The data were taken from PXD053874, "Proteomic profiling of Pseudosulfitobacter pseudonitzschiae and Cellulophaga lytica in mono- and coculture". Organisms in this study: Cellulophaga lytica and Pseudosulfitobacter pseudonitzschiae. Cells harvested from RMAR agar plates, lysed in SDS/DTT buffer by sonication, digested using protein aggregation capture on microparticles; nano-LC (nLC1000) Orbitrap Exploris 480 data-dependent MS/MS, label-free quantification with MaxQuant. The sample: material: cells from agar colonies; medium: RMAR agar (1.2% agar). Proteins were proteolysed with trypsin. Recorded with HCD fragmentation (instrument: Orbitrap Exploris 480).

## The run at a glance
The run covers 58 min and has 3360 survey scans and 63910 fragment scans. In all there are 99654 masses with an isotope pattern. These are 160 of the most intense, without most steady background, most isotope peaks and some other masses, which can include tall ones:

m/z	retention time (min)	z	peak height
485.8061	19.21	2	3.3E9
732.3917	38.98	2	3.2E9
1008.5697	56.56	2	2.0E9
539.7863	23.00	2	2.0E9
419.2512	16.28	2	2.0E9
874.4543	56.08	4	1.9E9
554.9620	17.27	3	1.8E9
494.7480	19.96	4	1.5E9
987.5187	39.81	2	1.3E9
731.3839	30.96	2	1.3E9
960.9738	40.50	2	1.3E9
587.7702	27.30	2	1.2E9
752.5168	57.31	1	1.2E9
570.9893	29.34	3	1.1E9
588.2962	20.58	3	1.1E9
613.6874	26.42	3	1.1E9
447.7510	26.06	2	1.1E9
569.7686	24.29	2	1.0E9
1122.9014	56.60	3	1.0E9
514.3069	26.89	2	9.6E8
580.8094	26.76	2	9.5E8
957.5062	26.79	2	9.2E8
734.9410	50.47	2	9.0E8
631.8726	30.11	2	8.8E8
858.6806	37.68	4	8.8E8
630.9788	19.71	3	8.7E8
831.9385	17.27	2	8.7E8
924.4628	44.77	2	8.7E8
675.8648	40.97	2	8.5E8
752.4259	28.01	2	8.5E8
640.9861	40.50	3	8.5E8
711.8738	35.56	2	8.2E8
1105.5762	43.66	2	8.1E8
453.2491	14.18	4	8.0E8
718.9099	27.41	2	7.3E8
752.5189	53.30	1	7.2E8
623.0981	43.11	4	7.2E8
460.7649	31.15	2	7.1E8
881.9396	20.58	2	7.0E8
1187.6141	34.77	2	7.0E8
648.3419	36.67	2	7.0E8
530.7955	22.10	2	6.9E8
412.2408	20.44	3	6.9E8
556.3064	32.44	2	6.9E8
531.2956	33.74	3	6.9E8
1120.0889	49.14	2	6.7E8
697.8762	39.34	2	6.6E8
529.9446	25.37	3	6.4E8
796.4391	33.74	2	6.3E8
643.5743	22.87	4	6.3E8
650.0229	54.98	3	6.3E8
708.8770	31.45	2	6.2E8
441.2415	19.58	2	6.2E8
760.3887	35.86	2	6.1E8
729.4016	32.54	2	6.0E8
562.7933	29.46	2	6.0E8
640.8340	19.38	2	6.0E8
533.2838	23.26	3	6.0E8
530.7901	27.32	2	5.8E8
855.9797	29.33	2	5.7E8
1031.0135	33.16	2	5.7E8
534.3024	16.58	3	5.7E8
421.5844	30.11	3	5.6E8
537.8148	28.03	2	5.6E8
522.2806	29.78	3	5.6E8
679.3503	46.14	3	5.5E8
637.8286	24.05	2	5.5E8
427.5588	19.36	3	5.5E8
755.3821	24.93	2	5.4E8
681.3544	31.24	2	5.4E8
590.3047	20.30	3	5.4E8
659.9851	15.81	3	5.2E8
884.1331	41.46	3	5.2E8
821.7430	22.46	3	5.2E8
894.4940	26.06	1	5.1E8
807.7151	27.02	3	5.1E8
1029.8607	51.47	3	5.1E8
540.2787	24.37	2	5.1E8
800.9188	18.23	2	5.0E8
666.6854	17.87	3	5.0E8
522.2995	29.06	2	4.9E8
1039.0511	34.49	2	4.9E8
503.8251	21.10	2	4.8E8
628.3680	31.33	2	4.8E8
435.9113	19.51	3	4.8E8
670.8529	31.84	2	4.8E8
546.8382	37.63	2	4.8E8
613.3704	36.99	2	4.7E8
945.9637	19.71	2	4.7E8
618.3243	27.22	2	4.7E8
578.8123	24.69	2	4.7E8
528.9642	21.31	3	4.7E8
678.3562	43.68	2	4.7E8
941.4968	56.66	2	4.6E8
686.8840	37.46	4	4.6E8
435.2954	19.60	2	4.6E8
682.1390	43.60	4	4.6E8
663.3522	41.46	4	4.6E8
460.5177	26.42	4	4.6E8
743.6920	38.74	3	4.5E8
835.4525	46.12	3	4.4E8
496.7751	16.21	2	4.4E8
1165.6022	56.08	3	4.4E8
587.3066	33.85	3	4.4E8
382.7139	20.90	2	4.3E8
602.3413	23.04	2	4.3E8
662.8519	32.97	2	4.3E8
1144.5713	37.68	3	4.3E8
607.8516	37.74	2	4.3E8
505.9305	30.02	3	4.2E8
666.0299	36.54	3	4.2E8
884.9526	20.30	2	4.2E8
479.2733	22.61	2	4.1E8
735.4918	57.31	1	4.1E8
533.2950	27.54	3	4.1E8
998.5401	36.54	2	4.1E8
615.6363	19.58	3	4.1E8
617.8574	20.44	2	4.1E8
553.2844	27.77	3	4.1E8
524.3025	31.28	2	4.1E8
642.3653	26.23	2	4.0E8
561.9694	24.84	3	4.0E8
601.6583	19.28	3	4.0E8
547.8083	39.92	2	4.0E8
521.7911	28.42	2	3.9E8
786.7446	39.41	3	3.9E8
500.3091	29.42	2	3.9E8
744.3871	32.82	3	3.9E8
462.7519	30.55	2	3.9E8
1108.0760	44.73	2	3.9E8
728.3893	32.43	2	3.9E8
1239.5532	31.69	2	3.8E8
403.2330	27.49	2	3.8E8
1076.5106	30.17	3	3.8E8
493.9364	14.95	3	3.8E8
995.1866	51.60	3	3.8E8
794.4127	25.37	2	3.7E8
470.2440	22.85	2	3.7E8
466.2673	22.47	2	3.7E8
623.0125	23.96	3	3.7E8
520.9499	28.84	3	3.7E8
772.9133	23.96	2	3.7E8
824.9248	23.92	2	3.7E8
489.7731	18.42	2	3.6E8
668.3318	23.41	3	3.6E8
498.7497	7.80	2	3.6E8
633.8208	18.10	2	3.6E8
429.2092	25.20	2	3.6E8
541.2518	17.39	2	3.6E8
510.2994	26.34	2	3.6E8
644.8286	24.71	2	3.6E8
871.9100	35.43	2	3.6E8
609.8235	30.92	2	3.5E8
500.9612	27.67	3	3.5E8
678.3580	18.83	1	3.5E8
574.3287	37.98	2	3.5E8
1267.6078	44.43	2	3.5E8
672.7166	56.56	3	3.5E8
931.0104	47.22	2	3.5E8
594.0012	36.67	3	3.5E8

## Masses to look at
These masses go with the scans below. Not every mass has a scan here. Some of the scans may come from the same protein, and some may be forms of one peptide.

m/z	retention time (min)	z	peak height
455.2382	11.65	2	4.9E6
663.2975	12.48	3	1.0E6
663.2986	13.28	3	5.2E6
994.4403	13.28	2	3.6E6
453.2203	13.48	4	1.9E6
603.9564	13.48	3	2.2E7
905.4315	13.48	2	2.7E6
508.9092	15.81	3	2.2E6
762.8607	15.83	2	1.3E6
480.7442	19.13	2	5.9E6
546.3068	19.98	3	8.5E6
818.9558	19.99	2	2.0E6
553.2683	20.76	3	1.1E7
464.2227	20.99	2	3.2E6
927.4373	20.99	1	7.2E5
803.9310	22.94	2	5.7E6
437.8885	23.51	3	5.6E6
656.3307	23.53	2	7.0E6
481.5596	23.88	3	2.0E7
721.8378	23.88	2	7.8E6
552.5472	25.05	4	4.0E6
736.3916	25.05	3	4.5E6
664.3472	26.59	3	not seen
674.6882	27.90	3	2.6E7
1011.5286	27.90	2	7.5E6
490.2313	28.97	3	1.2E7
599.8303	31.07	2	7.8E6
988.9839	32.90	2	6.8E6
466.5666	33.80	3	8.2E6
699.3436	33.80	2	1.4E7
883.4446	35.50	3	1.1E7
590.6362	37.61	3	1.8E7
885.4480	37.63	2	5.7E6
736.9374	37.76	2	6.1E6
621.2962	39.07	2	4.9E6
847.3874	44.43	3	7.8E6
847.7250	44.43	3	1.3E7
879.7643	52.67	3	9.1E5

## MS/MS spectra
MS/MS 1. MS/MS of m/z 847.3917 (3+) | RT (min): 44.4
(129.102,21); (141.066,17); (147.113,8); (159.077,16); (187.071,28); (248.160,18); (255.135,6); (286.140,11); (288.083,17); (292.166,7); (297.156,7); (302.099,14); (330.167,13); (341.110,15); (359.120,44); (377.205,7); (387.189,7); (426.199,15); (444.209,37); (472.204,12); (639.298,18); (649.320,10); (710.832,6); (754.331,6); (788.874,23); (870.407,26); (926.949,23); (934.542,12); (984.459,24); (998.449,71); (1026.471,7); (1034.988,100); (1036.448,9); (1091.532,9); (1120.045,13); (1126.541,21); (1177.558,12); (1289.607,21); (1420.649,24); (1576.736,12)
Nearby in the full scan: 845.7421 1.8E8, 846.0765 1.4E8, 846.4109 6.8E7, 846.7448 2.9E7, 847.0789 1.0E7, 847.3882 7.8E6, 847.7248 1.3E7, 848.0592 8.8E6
Matched peaks:
ion	m/z
y1 +K	147.113
y2 +T	248.160
y3 +E	377.205
y5 +FD	639.298
y6 +D	754.331
y8 +PF	998.449
y9 +K	1126.541
y10 +Y	1289.607
y11 +M	1420.649
y11(2+)	710.832
y13 +GV	1576.736
y13(2+)	788.874
y14(2+) +Y	870.407
y15(2+) +L	926.949
y16(2+) +D	984.459
y17(2+) +T	1034.988
y18(2+) +I	1091.532
y19(2+) +G	1120.045
y20(2+) +D	1177.558
b2 +AD	187.071
b3 +D	302.099
b4 +G	359.120
b5 +I	472.204
y1-H2O	129.102
y17-NH3(2+)	1026.471
b4-H2O	341.110
a2	159.077
a5	444.209
int(DGI)	286.140
int(DDG)	288.083
int(YK)	292.166
int(ITD)	330.167
int(DGIT)	387.189
Assignment: ADDGITDLYGVMYKPFDFDETK
Conf.: near certain

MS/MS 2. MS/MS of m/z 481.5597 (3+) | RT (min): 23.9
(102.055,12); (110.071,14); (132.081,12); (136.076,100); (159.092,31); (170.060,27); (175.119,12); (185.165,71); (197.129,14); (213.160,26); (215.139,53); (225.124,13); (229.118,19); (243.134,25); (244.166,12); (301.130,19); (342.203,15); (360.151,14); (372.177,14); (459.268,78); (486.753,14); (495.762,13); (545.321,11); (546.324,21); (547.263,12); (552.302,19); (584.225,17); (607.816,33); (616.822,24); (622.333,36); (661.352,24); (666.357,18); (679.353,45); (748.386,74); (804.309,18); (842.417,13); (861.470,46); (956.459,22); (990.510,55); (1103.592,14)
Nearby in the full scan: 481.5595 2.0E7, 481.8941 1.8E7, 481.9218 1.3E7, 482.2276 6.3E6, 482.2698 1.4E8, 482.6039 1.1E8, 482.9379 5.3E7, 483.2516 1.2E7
Matched peaks:
ion	m/z
y1 +R	175.119
y4 +GNL	459.268
y5 +Y	622.333
y6 +G	679.353
y7 +Y	842.417
y8 +N	956.459
y9(2+) +H	547.263
b4(2+)	301.130
b4-NH3	584.225
b6-NH3	804.309
Imm-H	110.071
Imm-Y	136.076
Imm-W	159.092
Assignment: WYHNYGYGNLR
Conf.: near certain

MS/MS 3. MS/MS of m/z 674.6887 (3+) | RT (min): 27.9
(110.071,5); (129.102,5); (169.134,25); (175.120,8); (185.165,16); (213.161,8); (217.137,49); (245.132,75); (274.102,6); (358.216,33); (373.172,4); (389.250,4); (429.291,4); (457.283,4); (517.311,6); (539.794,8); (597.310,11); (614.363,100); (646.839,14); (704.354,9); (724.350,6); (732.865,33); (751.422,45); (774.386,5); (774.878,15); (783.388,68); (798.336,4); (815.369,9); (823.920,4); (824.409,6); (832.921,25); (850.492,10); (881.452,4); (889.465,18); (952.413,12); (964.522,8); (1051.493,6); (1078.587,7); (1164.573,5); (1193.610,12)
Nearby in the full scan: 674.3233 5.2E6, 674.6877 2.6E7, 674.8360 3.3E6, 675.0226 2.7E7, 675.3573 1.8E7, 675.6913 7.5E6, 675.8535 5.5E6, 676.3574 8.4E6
Matched peaks:
ion	m/z
y1 +R	175.120
y3 +TI	389.250
y5 +GA	517.311
y6 +P	614.363
y7 +H	751.422
y8 +V	850.492
y10 +NN	1078.587
y10(2+)	539.794
y11 +D	1193.610
y11(2+)	597.310
y12(2+) +V	646.839
y13(2+) +D	704.354
y14(2+) +G	732.865
y15(2+) +T	783.388
y16(2+) +V	832.921
y17(2+) +L	889.465
b2 +LM	245.132
b3 +L	358.216
b4 +V	457.283
y14-NH3(2+)	724.350
y15-H2O(2+)	774.386
y15-NH3(2+)	774.878
y16-H2O(2+)	823.920
y16-NH3(2+)	824.409
a2	217.137
a4	429.291
int(LV-CO)	185.165
int(LV)	213.161
int(TGD)	274.102
int(VTGD)	373.172
Imm-H	110.071
Assignment: LMLVTGDVDNNVHPGATIR
Conf.: near certain

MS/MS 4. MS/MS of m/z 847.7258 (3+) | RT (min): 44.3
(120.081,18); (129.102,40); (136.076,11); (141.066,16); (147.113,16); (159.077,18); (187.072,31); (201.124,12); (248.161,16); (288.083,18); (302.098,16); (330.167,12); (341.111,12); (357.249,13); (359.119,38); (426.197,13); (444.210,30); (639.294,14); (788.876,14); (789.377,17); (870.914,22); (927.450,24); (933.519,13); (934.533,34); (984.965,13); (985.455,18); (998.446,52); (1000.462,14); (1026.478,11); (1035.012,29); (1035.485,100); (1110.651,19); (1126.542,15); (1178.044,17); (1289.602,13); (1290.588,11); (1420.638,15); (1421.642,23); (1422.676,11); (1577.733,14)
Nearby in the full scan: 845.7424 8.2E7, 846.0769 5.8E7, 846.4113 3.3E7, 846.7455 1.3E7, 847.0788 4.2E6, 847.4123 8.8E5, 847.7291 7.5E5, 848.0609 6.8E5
Matched peaks:
ion	m/z
y1 +K	147.113
y2 +T	248.161
y5 +FDE	639.294
y8 +PFD	998.446
y9 +K	1126.542
y10 +Y	1289.602
y11 +M	1420.638
y13(2+) +GV	788.876
b2 +AD	187.072
b3 +D	302.098
b4 +G	359.119
y1-H2O	129.102
y17-NH3(2+)	1026.478
b4-H2O	341.111
a2	159.077
int(DDG)	288.083
int(ITD)	330.167
Imm-F	120.081
Imm-Y	136.076
y13(2+) M+1	789.377
y11 M+1	1421.642
Assignment: ADDGITDLYGVMYKPFDFDETK selected as M+1
Conf.: near certain

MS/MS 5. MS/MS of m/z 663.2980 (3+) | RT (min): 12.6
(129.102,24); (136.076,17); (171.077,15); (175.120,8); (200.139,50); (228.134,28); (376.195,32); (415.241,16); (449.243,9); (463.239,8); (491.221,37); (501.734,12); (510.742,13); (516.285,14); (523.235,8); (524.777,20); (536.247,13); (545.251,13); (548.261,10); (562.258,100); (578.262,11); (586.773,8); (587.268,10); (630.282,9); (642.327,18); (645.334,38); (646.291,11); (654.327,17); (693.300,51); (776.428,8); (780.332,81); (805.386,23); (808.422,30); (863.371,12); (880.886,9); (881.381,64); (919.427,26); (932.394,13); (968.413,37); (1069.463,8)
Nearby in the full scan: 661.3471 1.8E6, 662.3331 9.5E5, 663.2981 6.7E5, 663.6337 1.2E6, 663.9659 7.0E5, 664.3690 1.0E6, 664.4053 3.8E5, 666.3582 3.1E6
Matched peaks:
ion	m/z
y1 +R	175.120
y3 +SN	376.195
y4 +D	491.221
y5 +A	562.258
y6 +M	693.300
y7 +S	780.332
y8 +T	881.381
y9 +S	968.413
y10 +T	1069.463
y16(2+)	880.886
b2 +NL	228.134
b6	642.327
b7 +Y	805.386
b8 +N	919.427
b9(2+) +T	510.742
y8-H2O	863.371
b9-H2O(2+)	501.734
b10-H2O(2+)	545.251
a2	200.139
Imm-Y	136.076
Assignment: NLNKGDYNTSTSMADSNR
Conf.: near certain

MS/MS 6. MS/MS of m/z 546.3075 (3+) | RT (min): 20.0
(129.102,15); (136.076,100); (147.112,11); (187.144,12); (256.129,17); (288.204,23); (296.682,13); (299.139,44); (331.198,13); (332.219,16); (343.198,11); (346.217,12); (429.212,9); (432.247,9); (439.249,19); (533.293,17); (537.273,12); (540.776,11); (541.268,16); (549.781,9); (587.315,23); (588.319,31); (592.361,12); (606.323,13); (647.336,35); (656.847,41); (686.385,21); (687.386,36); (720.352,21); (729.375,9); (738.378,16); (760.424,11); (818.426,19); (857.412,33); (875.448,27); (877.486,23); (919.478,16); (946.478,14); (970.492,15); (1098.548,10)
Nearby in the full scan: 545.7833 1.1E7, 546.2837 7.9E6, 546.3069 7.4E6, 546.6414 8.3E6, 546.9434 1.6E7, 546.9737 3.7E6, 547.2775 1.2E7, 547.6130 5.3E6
Matched peaks:
ion	m/z
y1 +K	147.112
y4 +GEV	432.247
y5 +T	533.293
y6 +N	647.336
y7 +I	760.424
y8 +D	875.448
y9 +A	946.478
b5	592.361
b5(2+)	296.682
b6(2+) +V	346.217
b8 +AD	877.486
b8(2+)	439.249
y1-H2O	129.102
Assignment: KVHINVADINTGEVK
Conf.: near certain
Another precursor seems to contribute: YYTIQIHSSQSPSK (3+, m/z 546.94): y3 331.198, b4 541.268, y7 720.352, y8 857.412, y9 970.492, y10 1098.548

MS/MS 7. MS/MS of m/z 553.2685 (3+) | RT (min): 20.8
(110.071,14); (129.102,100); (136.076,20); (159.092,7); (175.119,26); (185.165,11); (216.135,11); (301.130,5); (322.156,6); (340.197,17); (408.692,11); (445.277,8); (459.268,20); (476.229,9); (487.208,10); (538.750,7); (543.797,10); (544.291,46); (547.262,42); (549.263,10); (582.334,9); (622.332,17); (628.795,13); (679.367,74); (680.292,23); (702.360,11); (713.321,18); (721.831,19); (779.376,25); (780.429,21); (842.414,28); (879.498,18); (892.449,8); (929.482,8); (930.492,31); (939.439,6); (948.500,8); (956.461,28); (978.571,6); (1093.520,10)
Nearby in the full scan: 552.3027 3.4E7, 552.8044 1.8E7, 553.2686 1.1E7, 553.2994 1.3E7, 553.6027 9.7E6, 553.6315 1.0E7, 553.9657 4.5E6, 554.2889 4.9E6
Compared with scan 2, the neutral mass is about 215.13 Da heavier. Shared peaks include that scan's y1, y4, y5, y7, y8 and y9(2+). Shifted by that mass, divided by the ion's charge: that scan's b4(2+) to 408.692 (b6(2+) here).
Matched peaks:
ion	m/z
y1 +R	175.119
y4 +GNL	459.268
y5 +Y	622.332
y7 +YG	842.414
y8 +N	956.461
y9 +H	1093.520
y9(2+)	547.262
y10(2+) +Y	628.795
y11(2+) +W	721.831
b2 +SK	216.135
b6(2+)	408.692
y8-NH3	939.439
y9-NH3(2+)	538.750
y11-NH3(2+)	713.321
int(WYH)	487.208
Imm-H	110.071
Imm-Y	136.076
Imm-W	159.092
Assignment: SKWYHNYGYGNLR
Conf.: near certain
Another precursor seems to contribute: KAGYEMVVTPHIGQK (3+, m/z 553.30): y4 445.277, y5 582.334, b7 779.376, y9 978.571

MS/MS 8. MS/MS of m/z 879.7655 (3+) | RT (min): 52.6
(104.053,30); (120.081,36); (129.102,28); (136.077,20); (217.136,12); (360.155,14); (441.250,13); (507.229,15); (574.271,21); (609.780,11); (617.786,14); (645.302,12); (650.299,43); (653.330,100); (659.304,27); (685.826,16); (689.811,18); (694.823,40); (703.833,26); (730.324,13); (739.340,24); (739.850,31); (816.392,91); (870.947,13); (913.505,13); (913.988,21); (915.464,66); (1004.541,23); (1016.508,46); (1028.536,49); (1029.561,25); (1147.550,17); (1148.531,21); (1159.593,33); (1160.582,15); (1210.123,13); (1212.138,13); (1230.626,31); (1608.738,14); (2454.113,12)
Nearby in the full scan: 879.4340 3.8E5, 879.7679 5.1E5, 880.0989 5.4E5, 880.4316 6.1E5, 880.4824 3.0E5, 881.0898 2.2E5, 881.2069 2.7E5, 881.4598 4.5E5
Matched peaks:
ion	m/z
y3 +FFK	441.250
y5 +PD	653.330
y6 +Y	816.392
y7 +V	915.464
y8 +L	1028.536
y9 +M	1159.593
y10 +A	1230.626
b11	1016.508
b12 +M	1147.550
b12(2+)	574.271
b13(2+) +S	617.786
b15(2+) +TA	703.833
b16(2+) +A	739.340
b17 +M	1608.738
b14-H2O(2+)	659.304
b15-H2O(2+)	694.823
a2	129.102
int(PDF)	360.155
Imm-M	104.053
Imm-F	120.081
Imm-Y	136.077
Assignment: VGIFGHSGGGFMSTAAMLVYPDFFK selected as M+1
Conf.: very likely

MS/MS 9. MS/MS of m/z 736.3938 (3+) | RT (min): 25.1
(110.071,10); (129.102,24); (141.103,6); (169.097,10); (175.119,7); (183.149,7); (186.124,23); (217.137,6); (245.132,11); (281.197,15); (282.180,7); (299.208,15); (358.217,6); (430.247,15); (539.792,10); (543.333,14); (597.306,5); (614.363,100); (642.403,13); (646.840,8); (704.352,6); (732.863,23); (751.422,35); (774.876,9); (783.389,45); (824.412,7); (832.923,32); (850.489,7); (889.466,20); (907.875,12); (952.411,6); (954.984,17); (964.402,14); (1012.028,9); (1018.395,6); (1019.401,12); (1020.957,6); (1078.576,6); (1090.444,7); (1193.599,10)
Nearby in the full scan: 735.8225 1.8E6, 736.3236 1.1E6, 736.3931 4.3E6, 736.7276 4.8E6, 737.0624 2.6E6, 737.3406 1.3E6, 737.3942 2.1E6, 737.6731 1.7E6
Compared with scan 3, this peptide measures about 185.12 Da heavier. Shared peaks include scan 3's y11, y11(2+), y12(2+), y13(2+), y14(2+), y15(2+), y16(2+) and y17(2+). Moved by the same mass: scan 3's b2 to 430.247 (b4 here), b3 to 543.333 (b5 here), b4 to 642.403 (b6 here).
Matched peaks:
ion	m/z
y1 +R	175.119
y6	614.363
y7 +H	751.422
y8 +V	850.489
y10 +NN	1078.576
y10(2+)	539.792
y11 +D	1193.599
y11(2+)	597.306
y12(2+) +V	646.840
y13(2+) +D	704.352
y14(2+) +G	732.863
y15(2+) +T	783.389
y16(2+) +V	832.923
y17(2+) +L	889.466
y18(2+) +M	954.984
b2 +GK	186.124
b3 +L	299.208
b4 +M	430.247
b5 +L	543.333
b6 +V	642.403
y15-NH3(2+)	774.876
y16-NH3(2+)	824.412
b2-NH3	169.097
b3-H2O	281.197
b3-NH3	282.180
b3-H2O(2+)	141.103
int(LM-CO)	217.137
int(LM)	245.132
int(LML)	358.217
Imm-H	110.071
Assignment: GKLMLVTGDVDNNVHPGATIR
Conf.: near certain

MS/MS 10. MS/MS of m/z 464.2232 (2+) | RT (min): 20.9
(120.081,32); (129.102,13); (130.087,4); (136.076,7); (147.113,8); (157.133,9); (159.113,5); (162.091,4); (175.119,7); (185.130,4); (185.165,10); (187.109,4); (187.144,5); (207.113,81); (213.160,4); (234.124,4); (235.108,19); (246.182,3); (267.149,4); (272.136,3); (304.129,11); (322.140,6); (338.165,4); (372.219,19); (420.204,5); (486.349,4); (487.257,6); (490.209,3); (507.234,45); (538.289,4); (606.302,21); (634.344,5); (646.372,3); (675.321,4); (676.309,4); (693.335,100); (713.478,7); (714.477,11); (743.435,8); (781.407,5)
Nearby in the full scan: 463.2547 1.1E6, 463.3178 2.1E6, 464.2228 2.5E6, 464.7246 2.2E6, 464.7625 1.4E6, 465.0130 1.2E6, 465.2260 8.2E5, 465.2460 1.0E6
Matched peaks:
ion	m/z
y1 +R	175.119
y3 +MN	420.204
y4 +S	507.234
y5 +V	606.302
y6 +S	693.335
b2 +SF	235.108
b3 +S	322.140
y2-NH3	272.136
y4-NH3	490.209
y6-H2O	675.321
y6-NH3	676.309
y6-H2O(2+)	338.165
b3-H2O	304.129
a2	207.113
int(SV-CO)	159.113
int(SV)	187.109
Imm-F	120.081
Assignment: SFSVSMNR
Conf.: near certain

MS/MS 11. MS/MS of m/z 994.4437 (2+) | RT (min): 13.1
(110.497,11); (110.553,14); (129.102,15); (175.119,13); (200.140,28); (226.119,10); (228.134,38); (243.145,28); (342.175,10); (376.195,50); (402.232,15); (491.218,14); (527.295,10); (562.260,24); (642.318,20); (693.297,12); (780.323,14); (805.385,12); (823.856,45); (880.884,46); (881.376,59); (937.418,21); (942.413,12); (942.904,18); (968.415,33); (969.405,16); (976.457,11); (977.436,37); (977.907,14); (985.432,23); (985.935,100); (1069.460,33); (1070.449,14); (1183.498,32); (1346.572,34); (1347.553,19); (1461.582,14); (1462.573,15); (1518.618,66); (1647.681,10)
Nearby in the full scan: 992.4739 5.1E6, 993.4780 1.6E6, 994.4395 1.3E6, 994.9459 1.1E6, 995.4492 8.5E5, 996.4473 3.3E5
The same neutral mass as scan 5, at another charge and at about the same time. Shared peaks include scan 5's y4, y5, y6, y7, y8, y9, y10 and y16(2+).
Matched peaks:
ion	m/z
y1 +R	175.119
y3 +SN	376.195
y4 +D	491.218
y5 +A	562.260
y6 +M	693.297
y7 +S	780.323
y8 +T	881.376
y9 +S	968.415
y10 +T	1069.460
y11 +N	1183.498
y12 +Y	1346.572
y13 +D	1461.582
y14 +G	1518.618
y15(2+) +K	823.856
y16(2+) +N	880.884
y17(2+) +L	937.418
b2 +NL	228.134
b3 +N	342.175
b5 +KG	527.295
b6 +D	642.318
b7 +Y	805.385
a2	200.140
p-H2O(2+)	985.432
p-NH3(2+)	985.935
int(NK)	243.145
y13 M+1	1462.573
Assignment: NLNKGDYNTSTSMADSNR
Conf.: near certain

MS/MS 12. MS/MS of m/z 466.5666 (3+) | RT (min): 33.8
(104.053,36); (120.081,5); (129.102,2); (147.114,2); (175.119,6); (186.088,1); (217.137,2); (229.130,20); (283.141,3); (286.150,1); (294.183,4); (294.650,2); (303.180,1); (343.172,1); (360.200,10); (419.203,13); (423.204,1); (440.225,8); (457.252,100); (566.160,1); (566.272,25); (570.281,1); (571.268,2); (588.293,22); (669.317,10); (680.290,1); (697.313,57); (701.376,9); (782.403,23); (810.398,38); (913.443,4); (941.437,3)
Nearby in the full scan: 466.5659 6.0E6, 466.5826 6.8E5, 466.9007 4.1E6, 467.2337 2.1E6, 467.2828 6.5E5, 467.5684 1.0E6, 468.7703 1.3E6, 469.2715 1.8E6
Matched peaks:
ion	m/z
y1 +R	175.119
y2 +Q	303.180
y3 +G	360.200
y4 +P	457.252
y4(2+)	229.130
y5 +M	588.293
y5(2+)	294.650
y6 +I	701.376
b3 +RFD	419.203
b4 +F	566.272
b5 +M	697.313
b6 +I	810.398
b7 +M	941.437
y2-NH3	286.150
y3-NH3	343.172
y4-NH3	440.225
y5-NH3	571.268
b5-NH3	680.290
a5	669.317
a6	782.403
a7	913.443
int(GQ)	186.088
int(PGQ)	283.141
Imm-M	104.053
Imm-F	120.081
Assignment: RFDFMIMPGQR
Conf.: near certain

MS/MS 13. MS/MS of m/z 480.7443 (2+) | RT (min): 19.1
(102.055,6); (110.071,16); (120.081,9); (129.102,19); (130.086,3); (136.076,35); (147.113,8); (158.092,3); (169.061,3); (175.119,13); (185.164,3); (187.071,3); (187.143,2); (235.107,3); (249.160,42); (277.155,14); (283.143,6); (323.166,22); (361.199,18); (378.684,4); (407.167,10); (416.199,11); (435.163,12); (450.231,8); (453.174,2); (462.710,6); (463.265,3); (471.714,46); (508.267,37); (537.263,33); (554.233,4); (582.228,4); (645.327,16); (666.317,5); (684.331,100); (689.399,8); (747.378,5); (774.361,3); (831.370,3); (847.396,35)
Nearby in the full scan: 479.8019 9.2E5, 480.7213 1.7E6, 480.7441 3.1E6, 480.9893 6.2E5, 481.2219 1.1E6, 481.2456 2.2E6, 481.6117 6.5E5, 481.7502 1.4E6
Matched peaks:
ion	m/z
y1 +R	175.119
y4 +STS	450.231
y5 +S	537.263
y6 +F	684.331
y7 +Y	847.396
b2 +IY	277.155
y1-NH3	158.092
y6-H2O	666.317
a2	249.160
int(FS)	235.107
Imm-F	120.081
Imm-Y	136.076
Assignment: IYFSSTSR
Conf.: near certain

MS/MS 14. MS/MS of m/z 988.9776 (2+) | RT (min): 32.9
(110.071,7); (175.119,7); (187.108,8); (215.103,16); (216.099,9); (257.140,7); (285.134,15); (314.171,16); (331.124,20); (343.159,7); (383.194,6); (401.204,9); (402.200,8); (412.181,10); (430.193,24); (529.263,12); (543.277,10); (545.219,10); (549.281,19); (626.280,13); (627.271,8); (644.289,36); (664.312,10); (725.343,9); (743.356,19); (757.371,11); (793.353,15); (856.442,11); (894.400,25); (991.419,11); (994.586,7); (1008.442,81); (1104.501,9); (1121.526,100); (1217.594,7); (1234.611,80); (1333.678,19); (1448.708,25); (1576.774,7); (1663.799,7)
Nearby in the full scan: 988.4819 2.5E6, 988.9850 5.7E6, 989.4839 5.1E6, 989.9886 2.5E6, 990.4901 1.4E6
Matched peaks:
ion	m/z
y1 +R	175.119
y9	1121.526
b2 +HF	285.134
y9-NH3	1104.501
a2	257.140
Imm-H	110.071
Assignment: HFLGVEATNVDMLEMNR selected as M+1
Conf.: long shot

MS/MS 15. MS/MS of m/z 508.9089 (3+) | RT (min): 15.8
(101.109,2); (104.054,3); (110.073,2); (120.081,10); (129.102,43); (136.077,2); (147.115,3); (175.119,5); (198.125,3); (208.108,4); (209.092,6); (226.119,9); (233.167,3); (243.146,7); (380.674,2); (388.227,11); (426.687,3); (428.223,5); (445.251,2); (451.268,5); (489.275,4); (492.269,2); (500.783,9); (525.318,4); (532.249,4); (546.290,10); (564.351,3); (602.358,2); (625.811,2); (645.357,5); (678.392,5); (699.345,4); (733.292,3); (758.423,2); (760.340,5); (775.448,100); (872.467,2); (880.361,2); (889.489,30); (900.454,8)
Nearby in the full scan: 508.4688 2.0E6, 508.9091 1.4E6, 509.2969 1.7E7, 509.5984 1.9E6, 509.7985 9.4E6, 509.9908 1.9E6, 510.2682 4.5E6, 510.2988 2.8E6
Matched peaks:
ion	m/z
y1 +K	147.115
y5	546.290
y6 +V	645.357
b7	733.292
b8 +F	880.361
y1-H2O	129.102
Imm-K	101.109
Imm-H	110.073
Imm-F	120.081
Imm-Y	136.077
Assignment: GSYHSNSFVGVNEK
Conf.: very likely

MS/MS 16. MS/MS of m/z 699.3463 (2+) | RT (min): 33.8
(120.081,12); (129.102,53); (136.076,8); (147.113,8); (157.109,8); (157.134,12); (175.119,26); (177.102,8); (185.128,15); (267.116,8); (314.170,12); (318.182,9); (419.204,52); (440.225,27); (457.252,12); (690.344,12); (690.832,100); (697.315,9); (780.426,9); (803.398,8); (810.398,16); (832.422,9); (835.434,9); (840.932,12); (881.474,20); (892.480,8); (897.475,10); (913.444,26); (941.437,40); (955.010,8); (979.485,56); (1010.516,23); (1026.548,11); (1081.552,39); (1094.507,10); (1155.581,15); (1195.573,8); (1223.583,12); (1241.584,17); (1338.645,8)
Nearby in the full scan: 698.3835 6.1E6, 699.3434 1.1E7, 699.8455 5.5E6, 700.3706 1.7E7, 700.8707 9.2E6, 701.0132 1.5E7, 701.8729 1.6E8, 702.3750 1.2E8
Same neutral mass as scan 12, at another charge and at about the same time. The peaks in common include that scan's b3, b5, b6, b7, y1 and y4.
Matched peaks:
ion	m/z
y1 +R	175.119
y4 +PGQ	457.252
y7 +MIM	832.422
y8 +F	979.485
y9 +D	1094.507
y10 +F	1241.584
b3 +RFD	419.204
b5 +FM	697.315
b6 +I	810.398
b7 +M	941.437
y1-H2O	157.109
y4-NH3	440.225
a7	913.444
p-H2O(2+)	690.344
p-NH3(2+)	690.832
Imm-F	120.081
Assignment: RFDFMIMPGQR
Conf.: near certain

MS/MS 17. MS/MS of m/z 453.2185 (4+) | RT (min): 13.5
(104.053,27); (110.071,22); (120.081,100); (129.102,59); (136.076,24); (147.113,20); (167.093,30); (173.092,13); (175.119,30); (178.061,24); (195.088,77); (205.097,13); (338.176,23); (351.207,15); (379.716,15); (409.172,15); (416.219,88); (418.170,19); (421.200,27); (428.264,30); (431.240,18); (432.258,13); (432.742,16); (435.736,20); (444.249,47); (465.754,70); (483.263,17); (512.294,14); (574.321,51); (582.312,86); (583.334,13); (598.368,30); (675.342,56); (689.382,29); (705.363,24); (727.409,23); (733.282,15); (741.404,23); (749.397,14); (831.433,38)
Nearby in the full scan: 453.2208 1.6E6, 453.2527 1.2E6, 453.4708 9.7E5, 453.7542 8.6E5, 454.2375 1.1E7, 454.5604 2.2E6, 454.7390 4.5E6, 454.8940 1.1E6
Matched peaks:
ion	m/z
y1 +R	175.119
y3 +KE	432.258
y5 +NE	675.342
y5(2+)	338.176
y7 +GV	831.433
y7(2+)	416.219
y8(2+) +V	465.754
Imm-H	110.071
Imm-F	120.081
Imm-Y	136.076
Assignment: GSYHSNSFVGVNEKER
Conf.: very likely

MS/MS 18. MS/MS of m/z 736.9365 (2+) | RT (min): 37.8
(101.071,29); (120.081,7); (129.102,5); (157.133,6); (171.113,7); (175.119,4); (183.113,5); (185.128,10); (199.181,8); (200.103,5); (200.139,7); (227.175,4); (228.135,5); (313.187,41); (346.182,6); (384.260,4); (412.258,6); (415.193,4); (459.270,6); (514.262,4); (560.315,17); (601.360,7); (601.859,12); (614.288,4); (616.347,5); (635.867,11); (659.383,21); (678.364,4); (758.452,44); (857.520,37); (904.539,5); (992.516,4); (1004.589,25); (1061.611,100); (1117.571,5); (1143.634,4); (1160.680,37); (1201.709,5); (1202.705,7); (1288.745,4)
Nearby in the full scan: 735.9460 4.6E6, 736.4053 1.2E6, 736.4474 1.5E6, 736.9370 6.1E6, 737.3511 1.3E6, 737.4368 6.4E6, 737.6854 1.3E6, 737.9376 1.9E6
Matched peaks:
ion	m/z
y1 +R	175.119
y3 +GN	346.182
y4 +L	459.270
y5 +T	560.315
y6 +V	659.383
y7 +V	758.452
y8 +V	857.520
y9 +F	1004.589
y10 +G	1061.611
y11 +V	1160.680
y12 +Q	1288.745
b2 +LA	185.128
b3 +Q	313.187
b4 +V	412.258
b6 +GF	616.347
y12-H2O(2+)	635.867
a2	157.133
a4	384.260
int(LG)	171.113
int(AQ)	200.103
int(QV-CO)	200.139
int(QV)	228.135
Imm-Q	101.071
Imm-F	120.081
Assignment: LAQVGFVVVTLGNR
Conf.: near certain

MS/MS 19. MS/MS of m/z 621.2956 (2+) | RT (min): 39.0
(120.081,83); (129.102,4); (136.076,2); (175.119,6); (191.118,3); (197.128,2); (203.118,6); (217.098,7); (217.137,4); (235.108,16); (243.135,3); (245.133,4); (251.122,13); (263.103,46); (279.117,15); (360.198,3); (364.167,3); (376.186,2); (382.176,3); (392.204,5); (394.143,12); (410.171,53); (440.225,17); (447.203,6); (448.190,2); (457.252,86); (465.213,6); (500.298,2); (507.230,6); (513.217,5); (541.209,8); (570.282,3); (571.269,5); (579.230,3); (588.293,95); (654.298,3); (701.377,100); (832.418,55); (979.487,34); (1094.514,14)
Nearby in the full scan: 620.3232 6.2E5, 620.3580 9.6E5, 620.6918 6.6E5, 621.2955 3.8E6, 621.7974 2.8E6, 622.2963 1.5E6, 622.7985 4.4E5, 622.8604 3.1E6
Against scan 12, this peptide measures about 156.10 Da lighter. The peaks in common include that scan's y1, y3, y4, y5 and y6. Moved by the same mass: scan 12's b3 to 263.103 (b2 here), b4 to 410.171 (b3 here), b5 to 541.209 (b4 here), b6 to 654.298 (b5 here).
Matched peaks:
ion	m/z
y1 +R	175.119
y3 +GQ	360.198
y4 +P	457.252
y5 +M	588.293
y6 +I	701.377
y7 +M	832.418
y8 +F	979.487
y9 +D	1094.514
b2 +FD	263.103
b3 +F	410.171
b4 +M	541.209
b5 +I	654.298
y4-NH3	440.225
y5-NH3	571.269
a2	235.108
a3	382.176
a4	513.217
int(MI-CO)	217.137
int(MI)	245.133
int(FM-CO)	251.122
int(FM)	279.117
int(DFM)	394.143
int(DFMI)	507.230
Imm-F	120.081
Assignment: FDFMIMPGQR
Conf.: near certain

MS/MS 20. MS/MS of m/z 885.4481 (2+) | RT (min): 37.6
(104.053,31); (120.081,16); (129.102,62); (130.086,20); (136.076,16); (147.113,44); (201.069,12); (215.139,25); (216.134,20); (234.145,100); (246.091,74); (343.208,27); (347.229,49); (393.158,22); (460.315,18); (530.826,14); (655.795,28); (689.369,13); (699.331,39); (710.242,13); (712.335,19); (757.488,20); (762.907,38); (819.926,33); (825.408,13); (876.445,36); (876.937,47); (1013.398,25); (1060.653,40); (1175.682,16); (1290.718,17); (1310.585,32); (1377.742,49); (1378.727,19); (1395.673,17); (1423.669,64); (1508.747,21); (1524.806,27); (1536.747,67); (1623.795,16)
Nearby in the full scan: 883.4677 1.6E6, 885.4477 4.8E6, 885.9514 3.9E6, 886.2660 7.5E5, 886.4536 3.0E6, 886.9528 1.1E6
Matched peaks:
ion	m/z
y1 +K	147.113
y2 +S	234.145
y3 +L	347.229
y4 +L	460.315
y7 +PSL	757.488
y9 +FR	1060.653
y9(2+)	530.826
y10 +D	1175.682
y11 +D	1290.718
y12 +S	1377.742
y12(2+)	689.369
y13 +F	1524.806
y13(2+)	762.907
y14(2+) +N	819.926
b2 +MN	246.091
b3 +F	393.158
b6 +SDD	710.242
b8 +FR	1013.398
b11 +PSL	1310.585
b11(2+)	655.795
b12 +L	1423.669
b12(2+)	712.335
b13 +L	1536.747
b14 +S	1623.795
y1-H2O	129.102
y1-NH3	130.086
y2-H2O	216.134
a12	1395.673
p-H2O(2+)	876.445
p-NH3(2+)	876.937
Imm-M	104.053
Imm-F	120.081
Assignment: MNFSDDFRPSLLLSK
Conf.: near certain

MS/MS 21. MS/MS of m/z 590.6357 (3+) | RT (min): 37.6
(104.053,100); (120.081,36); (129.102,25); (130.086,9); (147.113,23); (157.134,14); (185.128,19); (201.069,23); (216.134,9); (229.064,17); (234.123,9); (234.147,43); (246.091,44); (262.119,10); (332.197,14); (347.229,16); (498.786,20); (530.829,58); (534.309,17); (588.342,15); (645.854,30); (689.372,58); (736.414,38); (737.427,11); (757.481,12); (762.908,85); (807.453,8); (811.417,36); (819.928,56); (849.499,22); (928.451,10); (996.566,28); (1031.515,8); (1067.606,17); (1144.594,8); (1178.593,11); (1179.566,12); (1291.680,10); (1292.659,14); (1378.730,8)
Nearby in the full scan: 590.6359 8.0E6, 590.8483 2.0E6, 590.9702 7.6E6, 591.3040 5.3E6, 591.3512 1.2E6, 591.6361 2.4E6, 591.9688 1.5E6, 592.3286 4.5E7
The same neutral mass as scan 20, at another charge and at about the same time. Recurring here: scan 20's y1, y2, y3, y7, y9(2+), y12(2+), y13(2+) and y14(2+).
Matched peaks:
ion	m/z
y1 +K	147.113
y2 +S	234.147
y3 +L	347.229
y7	757.481
y9(2+) +FR	530.829
y10(2+) +D	588.342
y11(2+) +D	645.854
y12(2+) +S	689.372
y13(2+) +F	762.908
y14(2+) +N	819.928
b2 +MN	246.091
y1-H2O	129.102
y1-NH3	130.086
y2-H2O	216.134
y14-NH3(2+)	811.417
b2-NH3	229.064
int(NF-CO)	234.123
int(NF)	262.119
Imm-M	104.053
Imm-F	120.081
Assignment: MNFSDDFRPSLLLSK
Conf.: near certain
Another precursor seems to contribute: IAFLGWAFKK (2+, m/z 590.85): b2 185.128, b3 332.197, y6 736.414, y7 849.499, y8 996.566, y9 1067.606

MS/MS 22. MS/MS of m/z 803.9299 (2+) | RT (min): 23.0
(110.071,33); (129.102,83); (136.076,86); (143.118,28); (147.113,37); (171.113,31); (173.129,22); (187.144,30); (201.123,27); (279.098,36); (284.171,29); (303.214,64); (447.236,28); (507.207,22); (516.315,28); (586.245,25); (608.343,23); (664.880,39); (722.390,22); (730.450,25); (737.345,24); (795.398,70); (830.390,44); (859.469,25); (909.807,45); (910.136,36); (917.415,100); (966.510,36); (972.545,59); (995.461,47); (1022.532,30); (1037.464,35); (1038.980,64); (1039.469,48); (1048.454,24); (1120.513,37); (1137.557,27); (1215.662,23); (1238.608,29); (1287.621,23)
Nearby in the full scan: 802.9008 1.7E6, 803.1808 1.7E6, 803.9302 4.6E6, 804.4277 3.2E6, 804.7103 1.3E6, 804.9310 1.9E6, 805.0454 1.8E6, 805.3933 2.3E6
Matched peaks:
ion	m/z
y1 +K	147.113
y5	516.315
y7 +TL	730.450
y9 +NQ	972.545
y11 +DK	1215.662
y11(2+)	608.343
y12(2+) +I	664.880
y13(2+) +D	722.390
b2 +YD	279.098
b4 +ID	507.207
y1-H2O	129.102
p-NH3(2+)	795.398
Imm-Y	136.076
Assignment: YDIDKNQTLAANLK
Conf.: near certain

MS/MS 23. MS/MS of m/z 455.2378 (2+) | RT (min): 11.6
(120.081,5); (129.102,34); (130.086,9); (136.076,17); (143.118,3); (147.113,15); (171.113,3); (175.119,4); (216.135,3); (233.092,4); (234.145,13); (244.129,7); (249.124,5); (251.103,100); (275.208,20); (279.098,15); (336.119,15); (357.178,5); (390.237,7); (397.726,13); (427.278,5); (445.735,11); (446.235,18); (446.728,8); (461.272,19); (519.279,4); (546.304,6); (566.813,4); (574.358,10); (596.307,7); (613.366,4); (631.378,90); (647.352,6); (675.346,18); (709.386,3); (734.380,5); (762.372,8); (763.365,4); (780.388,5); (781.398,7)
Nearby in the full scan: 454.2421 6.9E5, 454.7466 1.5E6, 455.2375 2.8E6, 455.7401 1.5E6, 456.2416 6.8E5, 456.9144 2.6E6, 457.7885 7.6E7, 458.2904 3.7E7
Matched peaks:
ion	m/z
y1 +K	147.113
y2 +K	275.208
y3 +D	390.237
y4 +A	461.272
y5 +L	574.358
y6 +G	631.378
y7(2+) +Y	397.726
b2 +DY	279.098
b3 +G	336.119
b7	763.365
y1-H2O	129.102
y1-NH3	130.086
y6-H2O	613.366
a2	251.103
p-H2O(2+)	446.235
p-NH3(2+)	446.728
int(GL-CO)	143.118
int(GL)	171.113
int(DK-CO)	216.135
int(DK)	244.129
int(GLAD)	357.178
Imm-Y	136.076
Assignment: DYGLADKK
Conf.: near certain

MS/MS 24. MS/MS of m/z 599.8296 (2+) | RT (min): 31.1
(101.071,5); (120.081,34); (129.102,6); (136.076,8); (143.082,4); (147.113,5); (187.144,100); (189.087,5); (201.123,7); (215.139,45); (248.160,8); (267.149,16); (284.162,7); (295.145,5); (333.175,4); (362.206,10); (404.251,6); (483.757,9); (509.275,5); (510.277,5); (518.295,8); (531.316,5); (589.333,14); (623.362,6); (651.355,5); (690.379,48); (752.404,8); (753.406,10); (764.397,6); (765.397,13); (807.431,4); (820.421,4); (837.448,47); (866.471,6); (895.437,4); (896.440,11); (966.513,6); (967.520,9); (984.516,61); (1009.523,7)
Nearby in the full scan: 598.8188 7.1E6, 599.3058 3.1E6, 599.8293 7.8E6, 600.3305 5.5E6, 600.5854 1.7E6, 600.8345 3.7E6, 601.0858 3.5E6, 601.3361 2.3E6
Matched peaks:
ion	m/z
y1 +K	147.113
y2 +T	248.160
y4 +GV	404.251
y5 +N	518.295
y6 +A	589.333
y7 +T	690.379
y8 +F	837.448
y9 +F	984.516
b2 +TL	215.139
b3 +F	362.206
b4 +F	509.275
y1-H2O	129.102
y8-NH3	820.421
y9-H2O	966.513
y9-H2O(2+)	483.757
a2	187.144
int(VT)	201.123
int(FF-CO)	267.149
int(FF)	295.145
Imm-F	120.081
Assignment: TLFFTANGVTK
Conf.: near certain

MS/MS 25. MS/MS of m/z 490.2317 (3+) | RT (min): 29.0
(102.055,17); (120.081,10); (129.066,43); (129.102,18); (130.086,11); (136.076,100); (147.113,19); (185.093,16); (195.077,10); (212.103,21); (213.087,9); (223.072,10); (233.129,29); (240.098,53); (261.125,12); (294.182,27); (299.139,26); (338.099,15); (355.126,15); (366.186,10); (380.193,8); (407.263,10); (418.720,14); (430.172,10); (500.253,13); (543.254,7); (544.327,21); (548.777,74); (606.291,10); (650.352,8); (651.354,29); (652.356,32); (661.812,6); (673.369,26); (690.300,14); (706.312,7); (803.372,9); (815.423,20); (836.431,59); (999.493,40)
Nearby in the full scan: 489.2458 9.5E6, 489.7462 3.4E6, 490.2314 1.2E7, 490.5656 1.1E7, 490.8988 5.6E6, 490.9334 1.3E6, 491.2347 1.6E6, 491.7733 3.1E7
Matched peaks:
ion	m/z
y1 +K	147.113
y2 +F	294.182
y3 +L	407.263
y4 +H	544.327
y5 +E	673.369
y6 +Y	836.431
y6(2+)	418.720
y7 +Y	999.493
y7(2+)	500.253
y8(2+) +P	548.777
y8(3+)	366.186
y9(2+) +D	606.291
y1-H2O	129.102
y1-NH3	130.086
y10-NH3(2+)	661.812
b2-H2O	240.098
b3-H2O	355.126
a1	102.055
int(DP-CO)	185.093
int(DP)	213.087
int(PY-CO)	233.129
int(PY)	261.125
int(EHL)	380.193
int(YEH)	430.172
int(YEHL)	543.254
int(PYYEHL)	803.372
Imm-F	120.081
Imm-Y	136.076
Assignment: EQDPYYEHLFK
Conf.: near certain

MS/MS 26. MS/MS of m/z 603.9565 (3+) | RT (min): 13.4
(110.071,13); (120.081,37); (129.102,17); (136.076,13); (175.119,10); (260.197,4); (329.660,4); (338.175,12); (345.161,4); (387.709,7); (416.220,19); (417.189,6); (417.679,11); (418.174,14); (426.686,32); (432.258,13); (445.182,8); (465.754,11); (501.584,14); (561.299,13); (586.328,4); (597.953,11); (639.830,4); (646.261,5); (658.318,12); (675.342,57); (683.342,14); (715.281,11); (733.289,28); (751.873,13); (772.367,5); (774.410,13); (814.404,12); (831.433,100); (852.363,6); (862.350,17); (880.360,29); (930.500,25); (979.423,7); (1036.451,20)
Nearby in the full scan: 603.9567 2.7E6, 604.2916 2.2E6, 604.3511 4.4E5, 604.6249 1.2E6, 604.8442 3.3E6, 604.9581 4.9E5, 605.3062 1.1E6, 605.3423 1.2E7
The same neutral mass as scan 17, in a different charge state and at about the same time. The peaks in common include scan 17's y1, y3, y5, y5(2+), y7, y7(2+) and y8(2+).
Matched peaks:
ion	m/z
y1 +R	175.119
y3 +KE	432.258
y4 +E	561.299
y5 +N	675.342
y5(2+)	338.175
y6 +V	774.410
y6(2+)	387.709
y7 +G	831.433
y7(2+)	416.220
y8 +V	930.500
y8(2+)	465.754
y11(2+) +NSF	639.830
y12(2+) +S	683.342
y13(2+) +H	751.873
y13(3+)	501.584
b4	445.182
b6 +SN	646.261
b7 +S	733.289
b8 +F	880.360
b9 +V	979.423
b10 +G	1036.451
y5-NH3	658.318
y5-NH3(2+)	329.660
y7-NH3	814.404
b7-H2O	715.281
b8-H2O	862.350
a4	417.189
a8	852.363
p-H2O(3+)	597.953
Imm-H	110.071
Imm-F	120.081
Imm-Y	136.076
Assignment: GSYHSNSFVGVNEKER
Conf.: near certain

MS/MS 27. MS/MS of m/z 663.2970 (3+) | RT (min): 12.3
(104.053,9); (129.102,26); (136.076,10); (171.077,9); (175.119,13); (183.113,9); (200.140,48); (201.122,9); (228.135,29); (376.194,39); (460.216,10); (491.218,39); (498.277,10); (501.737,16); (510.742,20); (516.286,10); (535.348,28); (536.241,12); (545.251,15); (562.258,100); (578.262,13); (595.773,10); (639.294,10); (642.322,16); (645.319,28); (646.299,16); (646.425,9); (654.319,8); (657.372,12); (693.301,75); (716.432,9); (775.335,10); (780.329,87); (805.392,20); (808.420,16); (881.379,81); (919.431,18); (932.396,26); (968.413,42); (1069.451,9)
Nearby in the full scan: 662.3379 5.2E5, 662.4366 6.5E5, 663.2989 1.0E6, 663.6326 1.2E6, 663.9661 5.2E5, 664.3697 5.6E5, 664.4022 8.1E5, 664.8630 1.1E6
Same precursor as scan 5 and at about the same time. Recurring here: that scan's y3, y4, y5, y6, y7, y8, y9 and y10.
Matched peaks:
ion	m/z
y1 +R	175.119
y3 +SN	376.194
y4 +D	491.218
y5 +A	562.258
y6 +M	693.301
y7 +S	780.329
y8 +T	881.379
y9 +S	968.413
y10 +T	1069.451
b2 +NL	228.135
b6	642.322
b7 +Y	805.392
b8 +N	919.431
b8(2+)	460.216
b9(2+) +T	510.742
b9-H2O(2+)	501.737
b10-H2O(2+)	545.251
b11-H2O(2+)	595.773
b12-H2O(2+)	639.294
a2	200.140
Imm-M	104.053
Imm-Y	136.076
Assignment: NLNKGDYNTSTSMADSNR
Conf.: near certain

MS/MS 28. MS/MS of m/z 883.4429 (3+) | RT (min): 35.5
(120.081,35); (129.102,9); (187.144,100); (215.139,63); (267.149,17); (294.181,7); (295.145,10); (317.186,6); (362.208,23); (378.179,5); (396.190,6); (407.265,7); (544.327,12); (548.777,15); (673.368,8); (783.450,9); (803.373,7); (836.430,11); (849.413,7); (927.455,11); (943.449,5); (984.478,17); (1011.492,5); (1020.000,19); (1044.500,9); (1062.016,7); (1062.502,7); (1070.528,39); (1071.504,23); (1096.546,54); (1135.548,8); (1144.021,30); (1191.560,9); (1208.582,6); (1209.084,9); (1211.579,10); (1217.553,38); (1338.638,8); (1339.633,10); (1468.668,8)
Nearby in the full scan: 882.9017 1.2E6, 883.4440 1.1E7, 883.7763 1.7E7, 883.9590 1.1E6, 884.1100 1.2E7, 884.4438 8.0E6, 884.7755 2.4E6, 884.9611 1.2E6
Against scan 25, the neutral mass is about 1179.63 Da heavier. The peaks in common include scan 25's y2, y3, y4, y5, y6 and y8(2+).
Matched peaks:
ion	m/z
y2 +FK	294.181
y3 +L	407.265
y4 +H	544.327
y5 +E	673.368
y6 +Y	836.430
y8 +PY	1096.546
y8(2+)	548.777
y9 +D	1211.579
y10 +Q	1339.633
y11 +E	1468.668
y13(2+) +TK	849.413
y15(2+) +GV	927.455
y16(2+) +N	984.478
y17(2+) +A	1020.000
y18(2+) +T	1070.528
b2 +TL	215.139
b3 +F	362.208
y1-H2O	129.102
y17-NH3(2+)	1011.492
y18-NH3(2+)	1062.016
y19-NH3(2+)	1135.548
y20-H2O(2+)	1208.582
y20-NH3(2+)	1209.084
a2	187.144
int(FF-CO)	267.149
int(FF)	295.145
int(FFT-H2O)	378.179
int(FFT)	396.190
int(PYYEHL)	803.373
Imm-F	120.081
Assignment: TLFFTANGVTKEQDPYYEHLFK
Conf.: near certain

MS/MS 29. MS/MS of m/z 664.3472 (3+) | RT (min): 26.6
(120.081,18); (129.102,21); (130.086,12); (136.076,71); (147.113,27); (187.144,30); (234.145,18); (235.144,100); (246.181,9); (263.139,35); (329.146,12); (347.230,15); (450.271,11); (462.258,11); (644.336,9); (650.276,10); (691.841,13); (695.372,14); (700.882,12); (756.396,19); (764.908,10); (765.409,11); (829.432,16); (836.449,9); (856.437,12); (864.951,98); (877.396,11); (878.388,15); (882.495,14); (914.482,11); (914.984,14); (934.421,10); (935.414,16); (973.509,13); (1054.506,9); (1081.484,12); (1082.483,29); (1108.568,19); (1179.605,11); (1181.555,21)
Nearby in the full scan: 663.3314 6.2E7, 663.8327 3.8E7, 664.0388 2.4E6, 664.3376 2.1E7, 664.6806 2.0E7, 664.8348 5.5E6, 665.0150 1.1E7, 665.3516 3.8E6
Matched peaks:
ion	m/z
y1 +K	147.113
y2 +S	234.145
y3 +I	347.230
y4 +D	462.258
y7 +NFI	836.449
y8 +H	973.509
y11(2+) +ADK	644.336
y12(2+) +L	700.882
y13(2+) +Q	764.908
y14(2+) +E	829.432
y15(2+) +A	864.951
y16(2+) +V	914.482
b2 +YV	263.139
y1-H2O	129.102
y1-NH3	130.086
y15-NH3(2+)	856.437
b13-H2O(2+)	756.396
a2	235.144
int(AEQ)	329.146
Imm-F	120.081
Imm-Y	136.076
y13(2+) M+1	765.409
y16(2+) M+1	914.984
Assignment: YVAEQLADKHNFIDISK
Conf.: near certain

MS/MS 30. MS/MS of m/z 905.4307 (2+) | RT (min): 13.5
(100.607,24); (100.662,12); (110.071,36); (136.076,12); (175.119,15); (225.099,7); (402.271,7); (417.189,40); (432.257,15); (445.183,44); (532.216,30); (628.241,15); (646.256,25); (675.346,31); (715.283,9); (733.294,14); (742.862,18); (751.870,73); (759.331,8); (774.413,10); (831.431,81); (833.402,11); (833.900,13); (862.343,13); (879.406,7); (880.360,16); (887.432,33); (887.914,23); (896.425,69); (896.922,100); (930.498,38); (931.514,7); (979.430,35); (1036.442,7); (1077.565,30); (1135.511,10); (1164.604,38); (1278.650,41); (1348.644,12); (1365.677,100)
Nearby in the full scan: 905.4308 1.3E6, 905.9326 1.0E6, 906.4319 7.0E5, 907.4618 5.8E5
The same neutral mass as scan 26, in a different charge state and at about the same time. Recurring here: scan 26's b10, y1, y3, y5, y6, y7, y8 and y13(2+).
Matched peaks:
ion	m/z
y1 +R	175.119
y3 +KE	432.257
y5 +NE	675.346
y6 +V	774.413
y7 +G	831.431
y8 +V	930.498
y9 +F	1077.565
y10 +S	1164.604
y11 +N	1278.650
y12 +S	1365.677
y13(2+) +H	751.870
y14(2+) +Y	833.402
b4	445.183
b5 +S	532.216
b6 +N	646.256
b7 +S	733.294
b8 +F	880.360
b9 +V	979.430
b10 +G	1036.442
b11 +V	1135.511
y12-NH3	1348.644
y13-H2O(2+)	742.862
b6-H2O	628.241
b7-H2O	715.283
b8-H2O	862.343
a4	417.189
p-H2O(2+)	896.425
p-NH3(2+)	896.922
int(HS)	225.099
Imm-H	110.071
Imm-Y	136.076
y14(2+) M+1	833.900
Assignment: GSYHSNSFVGVNEKER
Conf.: near certain

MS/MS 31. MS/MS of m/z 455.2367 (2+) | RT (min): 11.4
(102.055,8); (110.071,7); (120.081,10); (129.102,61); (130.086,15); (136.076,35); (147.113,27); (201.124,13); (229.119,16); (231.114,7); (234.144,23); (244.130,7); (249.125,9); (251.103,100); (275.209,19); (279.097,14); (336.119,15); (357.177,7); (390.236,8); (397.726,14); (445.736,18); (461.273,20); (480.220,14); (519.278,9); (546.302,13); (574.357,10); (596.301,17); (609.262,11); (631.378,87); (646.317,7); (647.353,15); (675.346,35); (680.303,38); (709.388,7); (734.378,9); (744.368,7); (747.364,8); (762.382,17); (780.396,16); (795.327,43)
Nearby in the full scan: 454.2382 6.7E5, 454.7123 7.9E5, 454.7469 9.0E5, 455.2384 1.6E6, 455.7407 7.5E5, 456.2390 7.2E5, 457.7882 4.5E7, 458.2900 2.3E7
Same precursor as scan 23 and at about the same time. Shared peaks include scan 23's b3, y1, y2, y3, y4, y5, y6 and y7(2+).
Matched peaks:
ion	m/z
y1 +K	147.113
y2 +K	275.209
y3 +D	390.236
y4 +A	461.273
y5 +L	574.357
y6 +G	631.378
y7(2+) +Y	397.726
b2 +DY	279.097
b3 +G	336.119
y1-H2O	129.102
y1-NH3	130.086
a2	251.103
int(DK)	244.130
int(GLAD)	357.177
Imm-Y	136.076
Assignment: DYGLADKK
Conf.: near certain

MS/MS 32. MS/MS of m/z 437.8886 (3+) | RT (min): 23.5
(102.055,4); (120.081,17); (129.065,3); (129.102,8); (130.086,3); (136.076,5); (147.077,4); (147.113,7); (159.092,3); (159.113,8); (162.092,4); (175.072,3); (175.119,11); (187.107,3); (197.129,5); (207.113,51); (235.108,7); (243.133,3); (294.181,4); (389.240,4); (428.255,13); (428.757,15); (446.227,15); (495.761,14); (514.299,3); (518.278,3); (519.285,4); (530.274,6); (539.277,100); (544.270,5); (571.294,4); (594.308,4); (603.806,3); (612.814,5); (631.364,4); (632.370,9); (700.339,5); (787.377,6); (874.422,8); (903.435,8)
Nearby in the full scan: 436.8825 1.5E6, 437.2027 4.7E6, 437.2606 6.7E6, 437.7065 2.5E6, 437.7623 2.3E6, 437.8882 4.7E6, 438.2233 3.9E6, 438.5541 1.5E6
Matched peaks:
ion	m/z
y1 +R	175.119
y7(2+)	446.227
y8(2+) +V	495.761
y9(2+) +S	539.277
y10(2+) +F	612.814
b2 +SF	235.108
y7-NH3	874.422
y9-H2O(2+)	530.274
y10-H2O(2+)	603.806
a2	207.113
int(SV-CO)	159.113
int(SV)	187.107
Imm-F	120.081
Assignment: SFSVSMNRLDR
Conf.: near certain

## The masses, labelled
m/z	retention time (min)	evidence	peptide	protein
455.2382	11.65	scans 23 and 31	DYGLADKK	Peptidase S9B dipeptidylpeptidase IV domain protein (F0REK7)
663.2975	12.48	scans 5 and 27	NLNKGDYNTSTSMADSNR	Peptidase S9B dipeptidylpeptidase IV domain protein (F0REK7)
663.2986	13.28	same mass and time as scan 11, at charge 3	NLNKGDYNTSTSMADSNR	Peptidase S9B dipeptidylpeptidase IV domain protein (F0REK7)
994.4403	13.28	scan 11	NLNKGDYNTSTSMADSNR	Peptidase S9B dipeptidylpeptidase IV domain protein (F0REK7)
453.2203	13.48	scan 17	GSYHSNSFVGVNEKER	Peptidase S9B dipeptidylpeptidase IV domain protein (F0REK7)
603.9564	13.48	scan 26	GSYHSNSFVGVNEKER	Peptidase S9B dipeptidylpeptidase IV domain protein (F0REK7)
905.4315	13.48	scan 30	GSYHSNSFVGVNEKER	Peptidase S9B dipeptidylpeptidase IV domain protein (F0REK7)
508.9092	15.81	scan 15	GSYHSNSFVGVNEK	Peptidase S9B dipeptidylpeptidase IV domain protein (F0REK7)
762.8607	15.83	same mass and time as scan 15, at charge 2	GSYHSNSFVGVNEK	Peptidase S9B dipeptidylpeptidase IV domain protein (F0REK7)
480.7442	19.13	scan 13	IYFSSTSR	Peptidase S9B dipeptidylpeptidase IV domain protein (F0REK7)
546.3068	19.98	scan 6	KVHINVADINTGEVK	Peptidase S9B dipeptidylpeptidase IV domain protein (F0REK7)
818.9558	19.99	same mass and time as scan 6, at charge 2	KVHINVADINTGEVK	Peptidase S9B dipeptidylpeptidase IV domain protein (F0REK7)
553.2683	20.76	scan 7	SKWYHNYGYGNLR	Peptidase S9B dipeptidylpeptidase IV domain protein (F0REK7)
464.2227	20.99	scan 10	SFSVSMNR	Peptidase S9B dipeptidylpeptidase IV domain protein (F0REK7)
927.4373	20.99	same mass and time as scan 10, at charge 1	SFSVSMNR	Peptidase S9B dipeptidylpeptidase IV domain protein (F0REK7)
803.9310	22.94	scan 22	YDIDKNQTLAANLK	Peptidase S9B dipeptidylpeptidase IV domain protein (F0REK7)
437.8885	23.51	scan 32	SFSVSMNRLDR	Peptidase S9B dipeptidylpeptidase IV domain protein (F0REK7)
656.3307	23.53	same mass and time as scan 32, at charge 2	SFSVSMNRLDR	Peptidase S9B dipeptidylpeptidase IV domain protein (F0REK7)
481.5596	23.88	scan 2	WYHNYGYGNLR	Peptidase S9B dipeptidylpeptidase IV domain protein (F0REK7)
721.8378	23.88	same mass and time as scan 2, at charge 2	WYHNYGYGNLR	Peptidase S9B dipeptidylpeptidase IV domain protein (F0REK7)
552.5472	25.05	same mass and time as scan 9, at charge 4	GKLMLVTGDVDNNVHPGATIR	Peptidase S9B dipeptidylpeptidase IV domain protein (F0REK7)
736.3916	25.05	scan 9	GKLMLVTGDVDNNVHPGATIR	Peptidase S9B dipeptidylpeptidase IV domain protein (F0REK7)
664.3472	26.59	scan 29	YVAEQLADKHNFIDISK	Peptidase S9B dipeptidylpeptidase IV domain protein (F0REK7)
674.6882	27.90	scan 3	LMLVTGDVDNNVHPGATIR	Peptidase S9B dipeptidylpeptidase IV domain protein (F0REK7)
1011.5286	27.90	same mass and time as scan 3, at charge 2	LMLVTGDVDNNVHPGATIR	Peptidase S9B dipeptidylpeptidase IV domain protein (F0REK7)
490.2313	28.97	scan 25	EQDPYYEHLFK	Peptidase S9B dipeptidylpeptidase IV domain protein (F0REK7)
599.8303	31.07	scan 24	TLFFTANGVTK	Peptidase S9B dipeptidylpeptidase IV domain protein (F0REK7)
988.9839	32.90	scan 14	HFLGVEATNVDMLEMNR selected as M+1 (only a guess)	Peptidase S9B dipeptidylpeptidase IV domain protein (F0REK7), if the peptide is right
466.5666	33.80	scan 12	RFDFMIMPGQR	Peptidase S9B dipeptidylpeptidase IV domain protein (F0REK7)
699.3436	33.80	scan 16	RFDFMIMPGQR	Peptidase S9B dipeptidylpeptidase IV domain protein (F0REK7)
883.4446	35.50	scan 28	TLFFTANGVTKEQDPYYEHLFK	Peptidase S9B dipeptidylpeptidase IV domain protein (F0REK7)
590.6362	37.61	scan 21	MNFSDDFRPSLLLSK	Peptidase S9B dipeptidylpeptidase IV domain protein (F0REK7)
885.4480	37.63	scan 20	MNFSDDFRPSLLLSK	Peptidase S9B dipeptidylpeptidase IV domain protein (F0REK7)
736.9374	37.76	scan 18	LAQVGFVVVTLGNR	Peptidase S9B dipeptidylpeptidase IV domain protein (F0REK7)
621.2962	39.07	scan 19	FDFMIMPGQR	Peptidase S9B dipeptidylpeptidase IV domain protein (F0REK7)
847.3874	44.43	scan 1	ADDGITDLYGVMYKPFDFDETK	Peptidase S9B dipeptidylpeptidase IV domain protein (F0REK7)
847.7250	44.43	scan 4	ADDGITDLYGVMYKPFDFDETK selected as M+1	Peptidase S9B dipeptidylpeptidase IV domain protein (F0REK7)
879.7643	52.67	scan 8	VGIFGHSGGGFMSTAAMLVYPDFFK selected as M+1	Peptidase S9B dipeptidylpeptidase IV domain protein (F0REK7)

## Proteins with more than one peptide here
- Scans 1, 2, 3, 4, 5, 6, 7, 8, 9, 10, 11, 12, 13, 15, 16, 17, 18, 19, 20, 21, 22, 23, 24, 25, 26, 27, 28, 29, 30, 31 and 32: 23 peptides of Peptidase S9B dipeptidylpeptidase IV domain protein (Celly_3205, F0REK7). These scans cover residues 360-374, 378-385, 389-403, 456-493, 503-520, 571-592, 612-636, 643-705, 744-778 and 789-799 of its 841 residues. Scan 14 may belong here too.